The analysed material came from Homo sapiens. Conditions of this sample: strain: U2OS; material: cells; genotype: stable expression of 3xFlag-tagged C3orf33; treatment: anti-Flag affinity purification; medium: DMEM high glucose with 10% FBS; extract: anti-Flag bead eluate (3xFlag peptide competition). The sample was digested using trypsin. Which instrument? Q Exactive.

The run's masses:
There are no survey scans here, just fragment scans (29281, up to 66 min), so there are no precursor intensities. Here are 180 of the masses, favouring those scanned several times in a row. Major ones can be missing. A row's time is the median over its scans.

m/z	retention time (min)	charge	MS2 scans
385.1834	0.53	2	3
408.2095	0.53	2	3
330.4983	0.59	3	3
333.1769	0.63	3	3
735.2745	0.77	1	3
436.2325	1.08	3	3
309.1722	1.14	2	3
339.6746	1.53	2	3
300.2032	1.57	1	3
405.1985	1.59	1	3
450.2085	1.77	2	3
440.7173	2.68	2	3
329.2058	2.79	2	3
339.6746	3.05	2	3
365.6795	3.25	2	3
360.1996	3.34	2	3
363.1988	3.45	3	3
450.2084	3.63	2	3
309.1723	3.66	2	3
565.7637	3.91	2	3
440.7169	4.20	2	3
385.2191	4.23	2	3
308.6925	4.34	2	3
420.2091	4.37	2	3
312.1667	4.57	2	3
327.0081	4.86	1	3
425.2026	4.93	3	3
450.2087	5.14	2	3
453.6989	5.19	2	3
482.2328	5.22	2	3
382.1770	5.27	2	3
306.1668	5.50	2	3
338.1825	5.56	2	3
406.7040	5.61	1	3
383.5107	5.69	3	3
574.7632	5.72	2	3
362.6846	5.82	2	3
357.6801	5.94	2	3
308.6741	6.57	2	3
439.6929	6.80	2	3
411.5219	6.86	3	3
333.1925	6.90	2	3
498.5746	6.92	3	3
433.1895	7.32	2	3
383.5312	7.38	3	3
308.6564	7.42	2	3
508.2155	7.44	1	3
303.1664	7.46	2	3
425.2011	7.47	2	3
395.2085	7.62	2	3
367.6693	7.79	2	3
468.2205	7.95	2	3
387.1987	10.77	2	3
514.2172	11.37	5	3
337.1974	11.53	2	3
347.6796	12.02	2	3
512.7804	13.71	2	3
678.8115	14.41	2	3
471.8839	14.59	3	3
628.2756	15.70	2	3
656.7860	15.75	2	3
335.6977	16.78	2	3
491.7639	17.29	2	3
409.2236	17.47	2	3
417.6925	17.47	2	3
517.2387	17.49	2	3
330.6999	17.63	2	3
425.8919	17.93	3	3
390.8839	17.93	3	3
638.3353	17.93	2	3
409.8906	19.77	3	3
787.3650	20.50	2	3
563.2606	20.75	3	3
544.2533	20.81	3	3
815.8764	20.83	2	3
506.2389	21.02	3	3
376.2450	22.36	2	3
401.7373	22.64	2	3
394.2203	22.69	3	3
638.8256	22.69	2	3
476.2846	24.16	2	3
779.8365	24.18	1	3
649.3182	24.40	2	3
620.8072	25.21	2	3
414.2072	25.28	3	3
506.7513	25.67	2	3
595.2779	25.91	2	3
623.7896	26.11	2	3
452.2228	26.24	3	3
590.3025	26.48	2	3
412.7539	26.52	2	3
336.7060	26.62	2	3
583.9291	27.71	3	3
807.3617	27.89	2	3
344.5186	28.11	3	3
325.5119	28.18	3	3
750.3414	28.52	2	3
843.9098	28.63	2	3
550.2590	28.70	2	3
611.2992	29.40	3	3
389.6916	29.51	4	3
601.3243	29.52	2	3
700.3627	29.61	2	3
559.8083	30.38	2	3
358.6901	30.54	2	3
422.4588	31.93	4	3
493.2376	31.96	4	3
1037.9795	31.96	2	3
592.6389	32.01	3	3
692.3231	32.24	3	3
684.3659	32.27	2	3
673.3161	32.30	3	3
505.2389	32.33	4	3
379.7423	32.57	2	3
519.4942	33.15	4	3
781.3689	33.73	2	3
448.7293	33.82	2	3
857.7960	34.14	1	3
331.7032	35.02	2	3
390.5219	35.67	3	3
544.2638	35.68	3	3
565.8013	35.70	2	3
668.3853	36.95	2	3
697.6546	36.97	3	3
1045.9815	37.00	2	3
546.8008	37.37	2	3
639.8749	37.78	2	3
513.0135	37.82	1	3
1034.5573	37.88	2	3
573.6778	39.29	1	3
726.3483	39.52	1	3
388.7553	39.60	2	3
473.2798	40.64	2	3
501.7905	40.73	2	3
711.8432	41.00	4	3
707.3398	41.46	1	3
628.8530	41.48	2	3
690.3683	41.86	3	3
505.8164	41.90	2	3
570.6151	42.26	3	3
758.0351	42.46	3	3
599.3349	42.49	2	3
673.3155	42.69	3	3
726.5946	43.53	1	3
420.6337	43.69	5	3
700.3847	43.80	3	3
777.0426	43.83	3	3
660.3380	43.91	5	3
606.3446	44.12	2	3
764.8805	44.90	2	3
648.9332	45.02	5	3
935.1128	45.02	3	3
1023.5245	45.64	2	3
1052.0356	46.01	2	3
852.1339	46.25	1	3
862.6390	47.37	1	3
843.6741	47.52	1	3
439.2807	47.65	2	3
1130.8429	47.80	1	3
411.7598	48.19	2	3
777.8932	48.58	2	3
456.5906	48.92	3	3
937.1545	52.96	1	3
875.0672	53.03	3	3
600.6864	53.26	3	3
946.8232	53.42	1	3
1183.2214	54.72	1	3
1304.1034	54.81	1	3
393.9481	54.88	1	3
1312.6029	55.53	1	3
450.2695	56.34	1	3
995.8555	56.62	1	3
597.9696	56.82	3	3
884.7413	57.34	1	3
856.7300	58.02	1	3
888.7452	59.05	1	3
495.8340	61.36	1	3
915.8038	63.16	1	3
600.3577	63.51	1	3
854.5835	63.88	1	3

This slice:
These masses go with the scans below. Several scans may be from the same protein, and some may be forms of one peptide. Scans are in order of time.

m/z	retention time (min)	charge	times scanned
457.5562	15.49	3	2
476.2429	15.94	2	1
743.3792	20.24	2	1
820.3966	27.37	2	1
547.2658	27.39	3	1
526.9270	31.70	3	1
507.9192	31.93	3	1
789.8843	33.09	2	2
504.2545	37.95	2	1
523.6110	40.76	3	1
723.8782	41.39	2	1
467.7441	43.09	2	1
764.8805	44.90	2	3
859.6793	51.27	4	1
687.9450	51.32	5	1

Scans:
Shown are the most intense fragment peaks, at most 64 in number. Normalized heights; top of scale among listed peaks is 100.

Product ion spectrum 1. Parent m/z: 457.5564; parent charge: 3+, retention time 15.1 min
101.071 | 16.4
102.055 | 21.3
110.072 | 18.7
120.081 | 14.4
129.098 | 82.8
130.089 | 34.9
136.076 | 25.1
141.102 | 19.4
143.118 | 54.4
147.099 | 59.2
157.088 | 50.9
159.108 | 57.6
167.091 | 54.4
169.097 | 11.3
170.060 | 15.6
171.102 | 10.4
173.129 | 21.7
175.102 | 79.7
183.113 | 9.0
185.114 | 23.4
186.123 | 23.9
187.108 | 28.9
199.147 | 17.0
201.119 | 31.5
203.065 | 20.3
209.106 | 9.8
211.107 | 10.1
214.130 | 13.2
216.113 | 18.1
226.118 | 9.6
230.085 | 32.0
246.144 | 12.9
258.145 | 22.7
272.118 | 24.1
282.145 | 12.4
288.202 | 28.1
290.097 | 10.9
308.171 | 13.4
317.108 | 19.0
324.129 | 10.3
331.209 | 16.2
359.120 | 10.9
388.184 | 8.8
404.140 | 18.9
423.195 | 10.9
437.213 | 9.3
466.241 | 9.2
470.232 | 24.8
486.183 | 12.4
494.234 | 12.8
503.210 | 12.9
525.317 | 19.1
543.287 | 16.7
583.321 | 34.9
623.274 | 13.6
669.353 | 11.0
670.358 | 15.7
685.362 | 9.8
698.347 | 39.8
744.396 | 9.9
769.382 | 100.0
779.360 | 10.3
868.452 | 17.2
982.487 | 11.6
Peptide call: VSSDNVADLH[Carbamidomethyl]EK
Probability: 75%
Peak identities:
Imm-E 102.055
Imm-H 110.072
y1-NH3+ 130.089
b2-H2O+ 169.097
b2+ 187.108
a3+ 246.144
y2-H2O+ 258.145
internal SSD 290.097
internal SDN 317.108
internal SSDN 404.140
internal DLH[Carbamidomethyl] 423.195
internal LH[Carbamidomethyl]E 437.213
y3+ 470.232
b5-NH3+ 486.183
internal ADLH[Carbamidomethyl] 494.234
b5+ 503.210
y4+ 583.321
y5+ 698.347
y6+ 769.382
y7+ 868.452
y8+ 982.487

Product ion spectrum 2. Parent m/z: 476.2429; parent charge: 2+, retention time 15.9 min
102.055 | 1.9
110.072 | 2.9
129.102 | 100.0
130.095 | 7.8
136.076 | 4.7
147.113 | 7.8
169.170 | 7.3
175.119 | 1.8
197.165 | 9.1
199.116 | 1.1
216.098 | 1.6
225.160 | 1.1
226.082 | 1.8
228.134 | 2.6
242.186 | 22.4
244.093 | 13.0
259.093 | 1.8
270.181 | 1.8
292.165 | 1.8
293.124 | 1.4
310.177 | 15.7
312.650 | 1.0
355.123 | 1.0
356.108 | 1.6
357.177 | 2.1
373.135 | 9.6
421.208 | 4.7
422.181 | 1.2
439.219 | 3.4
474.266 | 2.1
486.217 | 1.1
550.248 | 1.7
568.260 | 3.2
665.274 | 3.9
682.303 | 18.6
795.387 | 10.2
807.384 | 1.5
Peptide call: [Carbamidomethyl]-VINEEYK
Probability: 90%
Peak identities:
Imm-E 102.055
a1+ 129.102
Imm-Y 136.076
y1+ 147.113
internal NE-CO 216.098
internal NE-H2O 226.082
internal IN 228.134
a2+ 242.186
internal NE 244.093
internal EE 259.093
b2+ 270.181
y2-H2O+ 292.165
y2+ 310.177
internal NEE-H2O 355.123
internal INE 357.177
internal NEE 373.135
y3-H2O+ 421.208
y3+ 439.219
internal INEE 486.217
y4-H2O+ 550.248
y4+ 568.260
y5-NH3+ 665.274
y5+ 682.303
y6+ 795.387

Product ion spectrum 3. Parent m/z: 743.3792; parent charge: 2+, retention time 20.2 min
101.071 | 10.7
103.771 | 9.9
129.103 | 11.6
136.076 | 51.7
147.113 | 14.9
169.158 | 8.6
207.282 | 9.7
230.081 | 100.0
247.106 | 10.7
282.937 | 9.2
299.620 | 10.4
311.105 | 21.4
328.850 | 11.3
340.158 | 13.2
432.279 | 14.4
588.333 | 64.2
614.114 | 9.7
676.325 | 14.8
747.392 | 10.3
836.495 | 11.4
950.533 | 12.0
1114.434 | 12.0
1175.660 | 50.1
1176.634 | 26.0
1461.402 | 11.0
Peptide call: YM[Oxidation]PQNPH[Carbamidomethyl]IIATK
Probability: 40%
Peak identities:
Imm-Q 101.071
y1-H2O+ 129.103
Imm-Y 136.076
y1+ 147.113
b2-CH4SO+ 247.106
b2+ 311.105
internal PQN 340.158
y4+ 432.279
y10++ 588.333
y7+ 836.495
y8+ 950.533
y10+ 1175.660

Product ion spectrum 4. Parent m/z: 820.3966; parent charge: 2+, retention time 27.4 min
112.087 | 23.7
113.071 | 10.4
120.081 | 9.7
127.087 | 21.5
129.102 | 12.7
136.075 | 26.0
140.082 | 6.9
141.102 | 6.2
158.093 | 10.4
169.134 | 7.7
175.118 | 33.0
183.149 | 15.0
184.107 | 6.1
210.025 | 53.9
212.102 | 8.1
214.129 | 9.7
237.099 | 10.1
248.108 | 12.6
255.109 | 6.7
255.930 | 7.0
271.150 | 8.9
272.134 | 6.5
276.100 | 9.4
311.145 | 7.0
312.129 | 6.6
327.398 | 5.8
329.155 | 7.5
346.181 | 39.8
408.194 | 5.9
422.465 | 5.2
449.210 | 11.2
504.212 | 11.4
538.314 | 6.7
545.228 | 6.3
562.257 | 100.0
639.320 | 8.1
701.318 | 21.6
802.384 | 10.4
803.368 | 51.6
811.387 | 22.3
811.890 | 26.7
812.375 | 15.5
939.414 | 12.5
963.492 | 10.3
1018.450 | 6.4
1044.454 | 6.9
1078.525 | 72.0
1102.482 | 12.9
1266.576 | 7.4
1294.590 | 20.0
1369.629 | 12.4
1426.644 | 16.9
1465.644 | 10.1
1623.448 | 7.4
Peptide call: [Carbamidomethyl]-RGPGLYYVDSEGNR
Probability: 90%
Peak identities:
Imm-R-NH3 112.087
Imm-Y 136.075
y1-NH3+ 158.093
y1+ 175.118
internal GPG 212.102
b1+ 214.129
b2+ 271.150
y2-NH3+ 272.134
y3-NH3+ 329.155
y3+ 346.181
b4-NH3+ 408.194
b5+ 538.314
y5-NH3+ 545.228
y5+ 562.257
parent-H2O++ 811.387
parent-NH3++ 811.890
y8+ 939.414
b8+ 963.492
b9+ 1078.525
y9+ 1102.482
b11+ 1294.590
y12+ 1369.629
y13+ 1426.644
b13+ 1465.644

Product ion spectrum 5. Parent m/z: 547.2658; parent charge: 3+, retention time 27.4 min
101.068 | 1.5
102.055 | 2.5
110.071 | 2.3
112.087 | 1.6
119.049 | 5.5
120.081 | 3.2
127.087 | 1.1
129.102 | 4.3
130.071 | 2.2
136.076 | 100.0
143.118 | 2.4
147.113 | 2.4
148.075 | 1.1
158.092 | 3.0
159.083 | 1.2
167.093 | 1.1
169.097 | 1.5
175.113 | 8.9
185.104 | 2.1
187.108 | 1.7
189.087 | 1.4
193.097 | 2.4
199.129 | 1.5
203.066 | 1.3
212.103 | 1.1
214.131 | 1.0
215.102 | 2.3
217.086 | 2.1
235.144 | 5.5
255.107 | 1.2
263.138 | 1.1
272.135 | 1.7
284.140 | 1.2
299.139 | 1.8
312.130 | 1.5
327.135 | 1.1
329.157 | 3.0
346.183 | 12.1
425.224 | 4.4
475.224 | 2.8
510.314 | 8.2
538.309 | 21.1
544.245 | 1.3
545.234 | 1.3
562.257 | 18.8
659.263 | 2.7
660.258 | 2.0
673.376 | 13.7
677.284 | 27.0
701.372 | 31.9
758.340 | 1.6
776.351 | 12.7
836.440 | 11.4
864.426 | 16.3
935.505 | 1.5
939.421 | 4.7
Same neutral mass as scan 4, at another charge and at about the same time. The peaks in common include that scan's b1+, b5+, y3+, y5+ and y8+.
Peptide call: [Carbamidomethyl]-RGPGLYYVDSEGNR
Probability: 65%
Peak identities:
Imm-E 102.055
Imm-R-NH3 112.087
Imm-Y 136.076
y1-NH3+ 158.092
internal VD-CO 187.108
internal DS 203.066
internal GPG 212.103
b1+ 214.131
internal VD 215.102
internal YV-CO 235.144
internal YV 263.138
y2-NH3+ 272.135
internal YY-CO 299.139
internal YY 327.135
y3-NH3+ 329.157
y3+ 346.183
b4+ 425.224
y4+ 475.224
a5+ 510.314
b5+ 538.309
y5-H2O+ 544.245
y5-NH3+ 545.234
y5+ 562.257
y6-NH3+ 660.258
a6+ 673.376
y6+ 677.284
b6+ 701.372
y7-H2O+ 758.340
y7+ 776.351
y8+ 939.421

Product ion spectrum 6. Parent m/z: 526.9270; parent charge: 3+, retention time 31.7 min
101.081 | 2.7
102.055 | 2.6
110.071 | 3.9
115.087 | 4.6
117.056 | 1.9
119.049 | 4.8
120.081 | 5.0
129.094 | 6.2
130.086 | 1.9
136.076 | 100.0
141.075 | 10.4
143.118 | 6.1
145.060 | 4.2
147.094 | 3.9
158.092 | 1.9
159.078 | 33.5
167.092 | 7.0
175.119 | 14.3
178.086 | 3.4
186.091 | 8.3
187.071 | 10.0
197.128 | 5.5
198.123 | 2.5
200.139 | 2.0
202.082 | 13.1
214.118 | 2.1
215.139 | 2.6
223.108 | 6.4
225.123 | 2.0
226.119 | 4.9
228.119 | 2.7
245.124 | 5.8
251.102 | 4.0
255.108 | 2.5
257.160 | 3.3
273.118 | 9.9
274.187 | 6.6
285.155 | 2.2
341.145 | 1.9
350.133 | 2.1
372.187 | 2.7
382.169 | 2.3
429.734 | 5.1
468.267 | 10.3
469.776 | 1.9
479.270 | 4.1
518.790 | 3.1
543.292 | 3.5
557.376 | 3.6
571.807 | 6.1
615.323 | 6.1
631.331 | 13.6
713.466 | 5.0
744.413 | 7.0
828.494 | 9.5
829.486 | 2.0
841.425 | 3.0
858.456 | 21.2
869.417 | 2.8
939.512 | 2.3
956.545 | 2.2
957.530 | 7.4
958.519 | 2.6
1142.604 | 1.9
Peptide call: DAYSGGAVNLYH[Carbamidomethyl]VR
Probability: 90%
Peak identities:
Imm-H 110.071
Imm-Y 136.076
internal SG 145.060
y1-NH3+ 158.092
a2+ 159.078
y1+ 175.119
b2+ 187.071
internal SGG 202.082
internal VN 214.118
internal YS-CO 223.108
internal YS 251.102
y2-NH3+ 257.160
internal SGGA 273.118
y2+ 274.187
internal AVN 285.155
b3+ 350.133
y6++ 429.734
y3+ 468.267
y7++ 479.270
y9++ 543.292
y10++ 571.807
y11++ 615.323
y4+ 631.331
y5+ 744.413
y6-NH3+ 841.425
y6+ 858.456
y7+ 957.530
y10+ 1142.604

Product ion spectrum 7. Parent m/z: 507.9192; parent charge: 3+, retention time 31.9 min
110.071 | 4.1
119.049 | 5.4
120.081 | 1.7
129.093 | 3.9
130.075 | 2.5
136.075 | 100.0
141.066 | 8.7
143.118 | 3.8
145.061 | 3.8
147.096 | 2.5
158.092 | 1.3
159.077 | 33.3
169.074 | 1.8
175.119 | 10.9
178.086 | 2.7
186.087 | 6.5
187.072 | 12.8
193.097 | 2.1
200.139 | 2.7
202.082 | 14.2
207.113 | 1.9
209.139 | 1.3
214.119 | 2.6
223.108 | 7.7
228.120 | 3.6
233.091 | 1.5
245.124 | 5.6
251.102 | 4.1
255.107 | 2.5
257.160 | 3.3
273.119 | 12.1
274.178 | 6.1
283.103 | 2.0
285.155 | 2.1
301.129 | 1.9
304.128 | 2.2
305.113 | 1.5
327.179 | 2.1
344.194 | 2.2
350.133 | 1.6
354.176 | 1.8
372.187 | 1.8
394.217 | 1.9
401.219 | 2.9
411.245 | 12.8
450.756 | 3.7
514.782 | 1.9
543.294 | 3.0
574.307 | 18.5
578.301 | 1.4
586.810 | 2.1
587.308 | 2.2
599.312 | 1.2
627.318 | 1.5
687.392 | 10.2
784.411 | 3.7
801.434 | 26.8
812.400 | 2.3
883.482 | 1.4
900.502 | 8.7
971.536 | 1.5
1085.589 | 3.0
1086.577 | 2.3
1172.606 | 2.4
Compared with scan 6, this peptide measures about 57.02 Da lighter. The peaks in common include scan 6's b2+, b3+ and y1+. Moved by the same mass, divided by the ion's charge: that scan's y3+ to 411.245, y4+ to 574.307, y5+ to 687.392, y6+ to 801.434, y6++ to 401.219.
Peptide call: DAYSGGAVNLYHVR
Probability: 99%
Peak identities:
Imm-H 110.071
Imm-Y 136.075
internal SG 145.061
y1-NH3+ 158.092
a2+ 159.077
y1+ 175.119
internal GGA 186.087
b2+ 187.072
internal SGG 202.082
internal VN 214.119
internal YS-CO 223.108
internal YS-H2O 233.091
internal YS 251.102
y2-NH3+ 257.160
internal SGGA 273.119
internal AVN 285.155
internal YH 301.129
y5++ 344.194
b3+ 350.133
y3-NH3+ 394.217
y6++ 401.219
y3+ 411.245
y7++ 450.756
y9++ 514.782
y10++ 543.294
y4+ 574.307
y11-NH3++ 578.301
y11++ 586.810
y11++ 13C 587.308
y5+ 687.392
y6-NH3+ 784.411
y6+ 801.434
y7-NH3+ 883.482
y7+ 900.502
y8+ 971.536
y10+ 1085.589
y11+ 1172.606

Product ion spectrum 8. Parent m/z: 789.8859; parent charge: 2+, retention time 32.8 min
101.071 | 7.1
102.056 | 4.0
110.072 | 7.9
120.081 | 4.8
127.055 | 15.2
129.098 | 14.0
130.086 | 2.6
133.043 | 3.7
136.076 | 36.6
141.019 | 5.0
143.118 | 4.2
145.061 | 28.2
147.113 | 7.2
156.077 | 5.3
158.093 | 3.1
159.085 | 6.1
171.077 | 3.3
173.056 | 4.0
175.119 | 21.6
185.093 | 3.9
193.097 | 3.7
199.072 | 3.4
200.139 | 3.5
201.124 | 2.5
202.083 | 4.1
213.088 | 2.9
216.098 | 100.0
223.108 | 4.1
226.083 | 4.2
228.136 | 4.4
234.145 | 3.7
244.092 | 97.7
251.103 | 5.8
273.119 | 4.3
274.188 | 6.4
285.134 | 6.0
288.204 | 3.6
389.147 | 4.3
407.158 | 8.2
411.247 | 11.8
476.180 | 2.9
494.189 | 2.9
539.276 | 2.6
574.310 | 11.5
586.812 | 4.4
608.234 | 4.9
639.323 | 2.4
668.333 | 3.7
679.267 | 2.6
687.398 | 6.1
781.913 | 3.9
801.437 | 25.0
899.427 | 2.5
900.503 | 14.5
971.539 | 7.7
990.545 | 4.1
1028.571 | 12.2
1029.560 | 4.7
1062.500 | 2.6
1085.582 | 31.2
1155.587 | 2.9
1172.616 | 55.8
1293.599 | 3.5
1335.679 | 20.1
Against scan 7, the neutral mass is about 57.02 Da heavier. The peaks in common include that scan's y4+, y5+, y6+, y7+, y8+, y10+, y11+ and y11++. Moved by the same mass: scan 7's b2+ to 244.092, b3+ to 407.158.
Peptide call: [Carbamidomethyl]-DAYSGGAVNLYHVR
Probability: 70%
Not ruled out: D[Carbamidomethyl]AYSGGAVNLYHVR (prob. 15%)
Peak identities (top candidate):
Imm-H 110.072
Imm-Y 136.076
a1+ 145.061
y1-NH3+ 158.093
b1+ 173.056
y1+ 175.119
internal NL-CO 200.139
internal SGG 202.083
a2+ 216.098
internal YS-CO 223.108
b2-H2O+ 226.083
internal NL 228.136
b2+ 244.092
internal YS 251.103
internal SGGA 273.119
y2+ 274.188
b3-H2O+ 389.147
b3+ 407.158
y3+ 411.247
b4-H2O+ 476.180
b4+ 494.189
y4+ 574.310
y11++ 586.812
b6+ 608.234
b7+ 679.267
y5+ 687.398
y6+ 801.437
y7+ 900.503
y8+ 971.539
y9+ 1028.571
y10+ 1085.582
y11-NH3+ 1155.587
y11+ 1172.616
y12+ 1335.679

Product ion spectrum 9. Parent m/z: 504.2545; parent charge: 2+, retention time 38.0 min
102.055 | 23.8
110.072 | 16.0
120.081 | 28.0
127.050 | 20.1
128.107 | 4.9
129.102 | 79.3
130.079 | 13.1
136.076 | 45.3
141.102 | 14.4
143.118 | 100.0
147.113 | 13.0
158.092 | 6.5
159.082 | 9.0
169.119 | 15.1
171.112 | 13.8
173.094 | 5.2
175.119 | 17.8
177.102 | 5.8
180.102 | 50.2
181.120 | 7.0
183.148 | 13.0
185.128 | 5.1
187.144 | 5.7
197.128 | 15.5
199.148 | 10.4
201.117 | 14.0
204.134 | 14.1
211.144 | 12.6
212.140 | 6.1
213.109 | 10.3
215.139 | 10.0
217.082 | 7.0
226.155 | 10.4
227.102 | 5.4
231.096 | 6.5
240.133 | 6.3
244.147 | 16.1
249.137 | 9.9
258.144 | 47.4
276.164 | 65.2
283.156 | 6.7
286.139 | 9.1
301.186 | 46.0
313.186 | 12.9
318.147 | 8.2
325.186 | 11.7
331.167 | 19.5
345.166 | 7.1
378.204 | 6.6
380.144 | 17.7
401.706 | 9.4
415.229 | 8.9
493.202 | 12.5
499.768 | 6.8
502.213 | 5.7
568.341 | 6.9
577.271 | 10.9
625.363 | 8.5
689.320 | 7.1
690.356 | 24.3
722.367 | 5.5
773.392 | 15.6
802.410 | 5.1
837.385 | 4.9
Peptide call: [Carbamidomethyl]-LM[Oxidation]IWDTR
Probability: 90%
Peak identities:
a1+ 143.118
y1-NH3+ 158.092
b1+ 171.112
y1+ 175.119
y2+ 276.164
b2+ 318.147
y4+ 577.271
y5+ 690.356
y6-CH4SO+ 773.392
y6+ 837.385

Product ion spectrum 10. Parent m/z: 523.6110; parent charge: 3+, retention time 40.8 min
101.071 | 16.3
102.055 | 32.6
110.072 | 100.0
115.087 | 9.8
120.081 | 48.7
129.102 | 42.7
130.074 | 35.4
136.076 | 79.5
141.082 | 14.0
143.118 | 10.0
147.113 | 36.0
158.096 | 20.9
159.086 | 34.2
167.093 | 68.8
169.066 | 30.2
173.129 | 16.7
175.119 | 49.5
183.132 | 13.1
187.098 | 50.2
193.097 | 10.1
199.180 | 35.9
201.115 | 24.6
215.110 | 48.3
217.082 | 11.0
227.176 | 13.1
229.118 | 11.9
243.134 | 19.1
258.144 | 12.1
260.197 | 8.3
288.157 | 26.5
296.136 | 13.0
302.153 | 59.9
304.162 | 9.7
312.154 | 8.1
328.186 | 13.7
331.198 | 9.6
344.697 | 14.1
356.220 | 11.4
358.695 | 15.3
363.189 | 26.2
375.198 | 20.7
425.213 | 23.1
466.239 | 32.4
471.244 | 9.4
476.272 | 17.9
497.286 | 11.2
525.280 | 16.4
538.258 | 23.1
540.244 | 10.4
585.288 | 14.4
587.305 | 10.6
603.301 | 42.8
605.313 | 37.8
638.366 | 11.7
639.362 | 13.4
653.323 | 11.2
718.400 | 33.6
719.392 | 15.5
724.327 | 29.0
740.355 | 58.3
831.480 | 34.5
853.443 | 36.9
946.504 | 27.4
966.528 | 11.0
Peptide call: H[Carbamidomethyl]TLGHLLSLDSYR
Probability: 45%
Not ruled out: [Carbamidomethyl]-HTLGHLLSLDSYR (prob. 25%)
Peak identities (top candidate):
Imm-H 110.072
Imm-Y 136.076
a1+ 167.093
y1+ 175.119
b2+ 296.136
b5++ 302.153
b6++ 358.695
y3+ 425.213
b4+ 466.239
y4+ 540.244
b5-H2O+ 585.288
b5+ 603.301
y5+ 653.323
y6+ 740.355
y7+ 853.443
y8+ 966.528

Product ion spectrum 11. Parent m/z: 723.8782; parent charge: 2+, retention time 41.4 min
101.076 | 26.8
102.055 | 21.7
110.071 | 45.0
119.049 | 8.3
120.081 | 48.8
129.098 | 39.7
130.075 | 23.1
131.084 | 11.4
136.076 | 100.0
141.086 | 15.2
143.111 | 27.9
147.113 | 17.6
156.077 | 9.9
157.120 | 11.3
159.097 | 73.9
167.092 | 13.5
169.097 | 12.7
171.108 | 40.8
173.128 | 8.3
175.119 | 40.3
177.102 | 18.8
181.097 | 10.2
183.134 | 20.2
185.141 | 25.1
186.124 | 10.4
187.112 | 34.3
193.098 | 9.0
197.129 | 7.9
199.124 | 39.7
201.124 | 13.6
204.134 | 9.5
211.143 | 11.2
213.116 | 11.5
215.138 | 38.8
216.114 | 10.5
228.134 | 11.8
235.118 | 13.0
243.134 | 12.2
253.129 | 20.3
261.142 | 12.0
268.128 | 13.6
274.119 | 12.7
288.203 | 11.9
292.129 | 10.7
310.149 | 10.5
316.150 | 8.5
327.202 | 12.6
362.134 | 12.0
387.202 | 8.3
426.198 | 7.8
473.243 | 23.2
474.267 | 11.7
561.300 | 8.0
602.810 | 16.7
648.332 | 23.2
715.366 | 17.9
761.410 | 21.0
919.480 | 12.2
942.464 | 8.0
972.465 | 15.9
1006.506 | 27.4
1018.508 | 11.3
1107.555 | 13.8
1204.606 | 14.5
Peptide call: ELPTSSAISSALDR
Probability: 99%
Peak identities:
a1+ 102.055
y1+ 175.119
a2+ 215.138
b2+ 243.134
y4+ 474.267
y5+ 561.300
y12++ 602.810
y6+ 648.332
parent-NH3++ 715.366
y7+ 761.410
y9+ 919.480
y10+ 1006.506
y11+ 1107.555
y12+ 1204.606

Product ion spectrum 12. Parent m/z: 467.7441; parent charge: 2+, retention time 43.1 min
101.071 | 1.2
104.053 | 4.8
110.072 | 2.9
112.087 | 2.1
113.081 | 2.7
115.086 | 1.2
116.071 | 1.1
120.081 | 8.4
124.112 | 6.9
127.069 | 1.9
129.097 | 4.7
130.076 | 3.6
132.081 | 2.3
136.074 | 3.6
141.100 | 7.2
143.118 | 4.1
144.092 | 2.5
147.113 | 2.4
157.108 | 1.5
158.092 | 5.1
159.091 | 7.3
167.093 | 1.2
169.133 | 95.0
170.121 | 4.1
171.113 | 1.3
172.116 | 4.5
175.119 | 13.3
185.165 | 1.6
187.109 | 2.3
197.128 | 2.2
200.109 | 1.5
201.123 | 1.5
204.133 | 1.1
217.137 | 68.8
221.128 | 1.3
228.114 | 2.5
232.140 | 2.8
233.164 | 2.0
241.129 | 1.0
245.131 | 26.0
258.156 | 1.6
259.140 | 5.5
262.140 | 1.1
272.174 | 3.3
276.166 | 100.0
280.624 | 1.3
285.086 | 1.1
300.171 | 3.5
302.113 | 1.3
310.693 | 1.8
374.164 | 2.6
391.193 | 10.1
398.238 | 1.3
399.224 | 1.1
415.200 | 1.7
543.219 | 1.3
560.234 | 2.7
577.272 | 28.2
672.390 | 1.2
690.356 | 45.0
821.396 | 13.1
Compared with scan 9, the neutral mass is about 73.02 Da lighter. Recurring here: scan 9's y1+, y2+, y4+ and y5+. Shifted by that mass: scan 9's b2+ to 245.131.
Peptide call: LMIWDTR
Probability: 99%
Peak identities:
Imm-M 104.053
Imm-R-NH3 112.087
y1-H2O+ 157.108
y1-NH3+ 158.092
Imm-W 159.091
y1+ 175.119
a2+ 217.137
b2+ 245.131
y2-H2O+ 258.156
y2-NH3+ 259.140
internal IW-CO 272.174
y2+ 276.166
y4-NH3++ 280.624
internal IW 300.171
internal WD 302.113
y3-NH3+ 374.164
y3+ 391.193
internal IWD 415.200
y4+ 577.272
y5+ 690.356
y6+ 821.396

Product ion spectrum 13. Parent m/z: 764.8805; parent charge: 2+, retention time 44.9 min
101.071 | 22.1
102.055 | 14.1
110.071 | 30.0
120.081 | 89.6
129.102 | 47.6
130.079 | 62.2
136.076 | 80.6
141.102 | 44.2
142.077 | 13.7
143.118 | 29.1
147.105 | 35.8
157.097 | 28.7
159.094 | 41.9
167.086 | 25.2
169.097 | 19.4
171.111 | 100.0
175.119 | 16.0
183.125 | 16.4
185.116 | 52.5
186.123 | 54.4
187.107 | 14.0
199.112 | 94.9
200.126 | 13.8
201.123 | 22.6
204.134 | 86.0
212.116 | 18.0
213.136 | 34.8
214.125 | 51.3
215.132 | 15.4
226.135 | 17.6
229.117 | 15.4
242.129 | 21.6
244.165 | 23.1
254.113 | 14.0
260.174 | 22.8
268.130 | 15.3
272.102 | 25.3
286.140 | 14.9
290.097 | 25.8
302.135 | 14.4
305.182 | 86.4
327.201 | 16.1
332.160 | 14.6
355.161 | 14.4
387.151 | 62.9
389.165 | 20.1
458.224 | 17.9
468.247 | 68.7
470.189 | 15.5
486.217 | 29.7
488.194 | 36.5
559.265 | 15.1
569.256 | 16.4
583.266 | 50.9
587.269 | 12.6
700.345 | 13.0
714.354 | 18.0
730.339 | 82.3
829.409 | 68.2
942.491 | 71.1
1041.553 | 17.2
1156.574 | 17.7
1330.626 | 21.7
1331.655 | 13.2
Peptide call: unassigned

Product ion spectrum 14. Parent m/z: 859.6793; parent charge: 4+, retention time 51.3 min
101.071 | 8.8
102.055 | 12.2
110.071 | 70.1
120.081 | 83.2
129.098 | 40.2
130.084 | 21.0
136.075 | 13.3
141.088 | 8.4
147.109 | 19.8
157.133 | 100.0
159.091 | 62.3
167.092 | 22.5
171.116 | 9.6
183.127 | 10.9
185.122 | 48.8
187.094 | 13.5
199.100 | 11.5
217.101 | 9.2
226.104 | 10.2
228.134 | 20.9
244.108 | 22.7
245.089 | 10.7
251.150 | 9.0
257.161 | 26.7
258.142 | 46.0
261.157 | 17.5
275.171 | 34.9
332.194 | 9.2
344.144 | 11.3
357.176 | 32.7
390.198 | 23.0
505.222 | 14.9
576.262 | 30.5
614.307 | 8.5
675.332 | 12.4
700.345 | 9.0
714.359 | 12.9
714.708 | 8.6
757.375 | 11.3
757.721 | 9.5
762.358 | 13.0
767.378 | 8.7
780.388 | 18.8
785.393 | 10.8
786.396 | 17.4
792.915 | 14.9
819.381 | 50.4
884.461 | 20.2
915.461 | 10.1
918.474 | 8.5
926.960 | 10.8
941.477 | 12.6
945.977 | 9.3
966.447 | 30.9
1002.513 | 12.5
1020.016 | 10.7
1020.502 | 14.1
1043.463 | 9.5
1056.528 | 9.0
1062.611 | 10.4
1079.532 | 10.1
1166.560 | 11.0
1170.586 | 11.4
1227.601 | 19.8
Peptide call: AIFTGHSAVVEDVAWH[Carbamidomethyl]LLHESLFGSVADDQK
Probability: 65%
Not ruled out: AIFTGHSAVVEDVAWHLLH[Carbamidomethyl]ESLFGSVADDQK (prob. 5%)
Peak identities (top candidate):
Imm-Q 101.071
Imm-E 102.055
Imm-H 110.071
Imm-F 120.081
y1-NH3+ 130.084
a2+ 157.133
Imm-W 159.091
y4-H2O++ 244.108
internal LH 251.150
y2-H2O+ 257.161
y2-NH3+ 258.142
y2+ 275.171
b3+ 332.194
internal VED 344.144
y3+ 390.198
y4+ 505.222
y5+ 576.262
b12++ 614.307
y6+ 675.332
b7+ 714.359
b20+++ 757.375
y7+ 762.358
b8-H2O+ 767.378
b8+ 785.393
b21+++ 786.396
y8+ 819.381
b9+ 884.461
y16++ 926.960
b17++ 945.977
y9+ 966.447
b18++ 1002.513
y17++ 1020.016
y10+ 1079.532
y11+ 1166.560
b12+ 1227.601

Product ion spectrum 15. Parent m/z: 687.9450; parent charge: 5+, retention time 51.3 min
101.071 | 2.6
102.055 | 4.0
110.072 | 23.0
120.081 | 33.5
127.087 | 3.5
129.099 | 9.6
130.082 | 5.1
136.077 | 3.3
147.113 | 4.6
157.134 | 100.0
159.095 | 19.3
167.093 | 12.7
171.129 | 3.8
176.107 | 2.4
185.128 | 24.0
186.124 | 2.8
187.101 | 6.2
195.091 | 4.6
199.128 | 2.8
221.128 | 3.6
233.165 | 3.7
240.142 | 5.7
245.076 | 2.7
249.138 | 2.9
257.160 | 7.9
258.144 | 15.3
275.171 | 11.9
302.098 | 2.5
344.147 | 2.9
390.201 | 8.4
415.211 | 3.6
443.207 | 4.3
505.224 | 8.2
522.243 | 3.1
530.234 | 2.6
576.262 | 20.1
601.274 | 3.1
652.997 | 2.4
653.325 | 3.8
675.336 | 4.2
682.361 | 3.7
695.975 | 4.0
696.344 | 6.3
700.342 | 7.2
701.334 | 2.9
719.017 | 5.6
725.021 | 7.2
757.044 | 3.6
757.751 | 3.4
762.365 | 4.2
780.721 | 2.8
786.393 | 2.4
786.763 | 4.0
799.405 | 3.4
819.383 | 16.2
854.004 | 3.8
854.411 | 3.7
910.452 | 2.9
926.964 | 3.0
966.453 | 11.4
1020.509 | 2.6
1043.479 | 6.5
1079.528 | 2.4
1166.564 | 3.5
Peptide call: AIFTGHSAVVEDVAWHLLH[Carbamidomethyl]ESLFGSVADDQK
Probability: 15%
Not ruled out: AIFTGHSAVVEDVAWH[Carbamidomethyl]LLHESLFGSVADDQK (prob. 15%)
Peak identities (top candidate):
Imm-Q 101.071
Imm-E 102.055
Imm-H 110.072
Imm-F 120.081
y1+ 147.113
a2+ 157.134
b2+ 185.128
internal ED 245.076
y2-H2O+ 257.160
y2-NH3+ 258.144
y2+ 275.171
internal ADD 302.098
internal VED 344.147
y3+ 390.201
internal FTGH 443.207
y4+ 505.224
y5+ 576.262
y6+ 675.336
b7-H2O+ 696.344
y7+ 762.365
b21+++ 786.393
y8+ 819.383
y16++ 926.964
y9+ 966.453
y10+ 1079.528
y11+ 1166.564

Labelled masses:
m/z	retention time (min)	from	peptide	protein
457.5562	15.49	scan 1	VSSDNVADLH[Carbamidomethyl]EK (uncertain)	PSMB5, if the peptide is right
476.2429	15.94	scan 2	[Carbamidomethyl]-VINEEYK	RBBP7 (or a close relative)
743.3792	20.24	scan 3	YM[Oxidation]PQNPH[Carbamidomethyl]IIATK (only a guess)	RBBP7, if the peptide is right
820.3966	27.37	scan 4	[Carbamidomethyl]-RGPGLYYVDSEGNR	PSMB5
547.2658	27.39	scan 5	[Carbamidomethyl]-RGPGLYYVDSEGNR (uncertain)	PSMB5, if the peptide is right
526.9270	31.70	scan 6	DAYSGGAVNLYH[Carbamidomethyl]VR	PSMB5
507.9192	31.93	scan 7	DAYSGGAVNLYHVR	PSMB5
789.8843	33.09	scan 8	[Carbamidomethyl]-DAYSGGAVNLYHVR (site uncertain)	PSMB5
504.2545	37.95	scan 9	[Carbamidomethyl]-LM[Oxidation]IWDTR	RBBP7 (or a close relative)
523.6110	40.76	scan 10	H[Carbamidomethyl]TLGHLLSLDSYR (only a guess)	PLOD1, if the peptide is right
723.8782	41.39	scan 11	ELPTSSAISSALDR	PTPN13
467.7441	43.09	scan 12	LMIWDTR	RBBP7 (or a close relative)
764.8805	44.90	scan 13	unknown	-
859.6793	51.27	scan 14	AIFTGHSAVVEDVAWH[Carbamidomethyl]LLHESLFGSVADDQK (uncertain)	RBBP7, if the peptide is right
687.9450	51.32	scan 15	AIFTGHSAVVEDVAWHLLH[Carbamidomethyl]ESLFGSVADDQK (only a guess)	RBBP7, if the peptide is right

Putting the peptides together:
- Scans 2, 9 and 12: 2 peptides of Histone-binding protein RBBP7 (RBBP7, Q16576). These scans cover residues 15-21 and 251-257 of its 425 residues. Each could also come from a close relative. Scans 3, 14 and 15 may belong here too.
- Scans 4, 6, 7 and 8: 2 peptides of Proteasome subunit beta type-5 (PSMB5, P28074). These scans cover residues 166-179 and 226-239 of its 263 residues. Scans 1 and 5 may belong here too.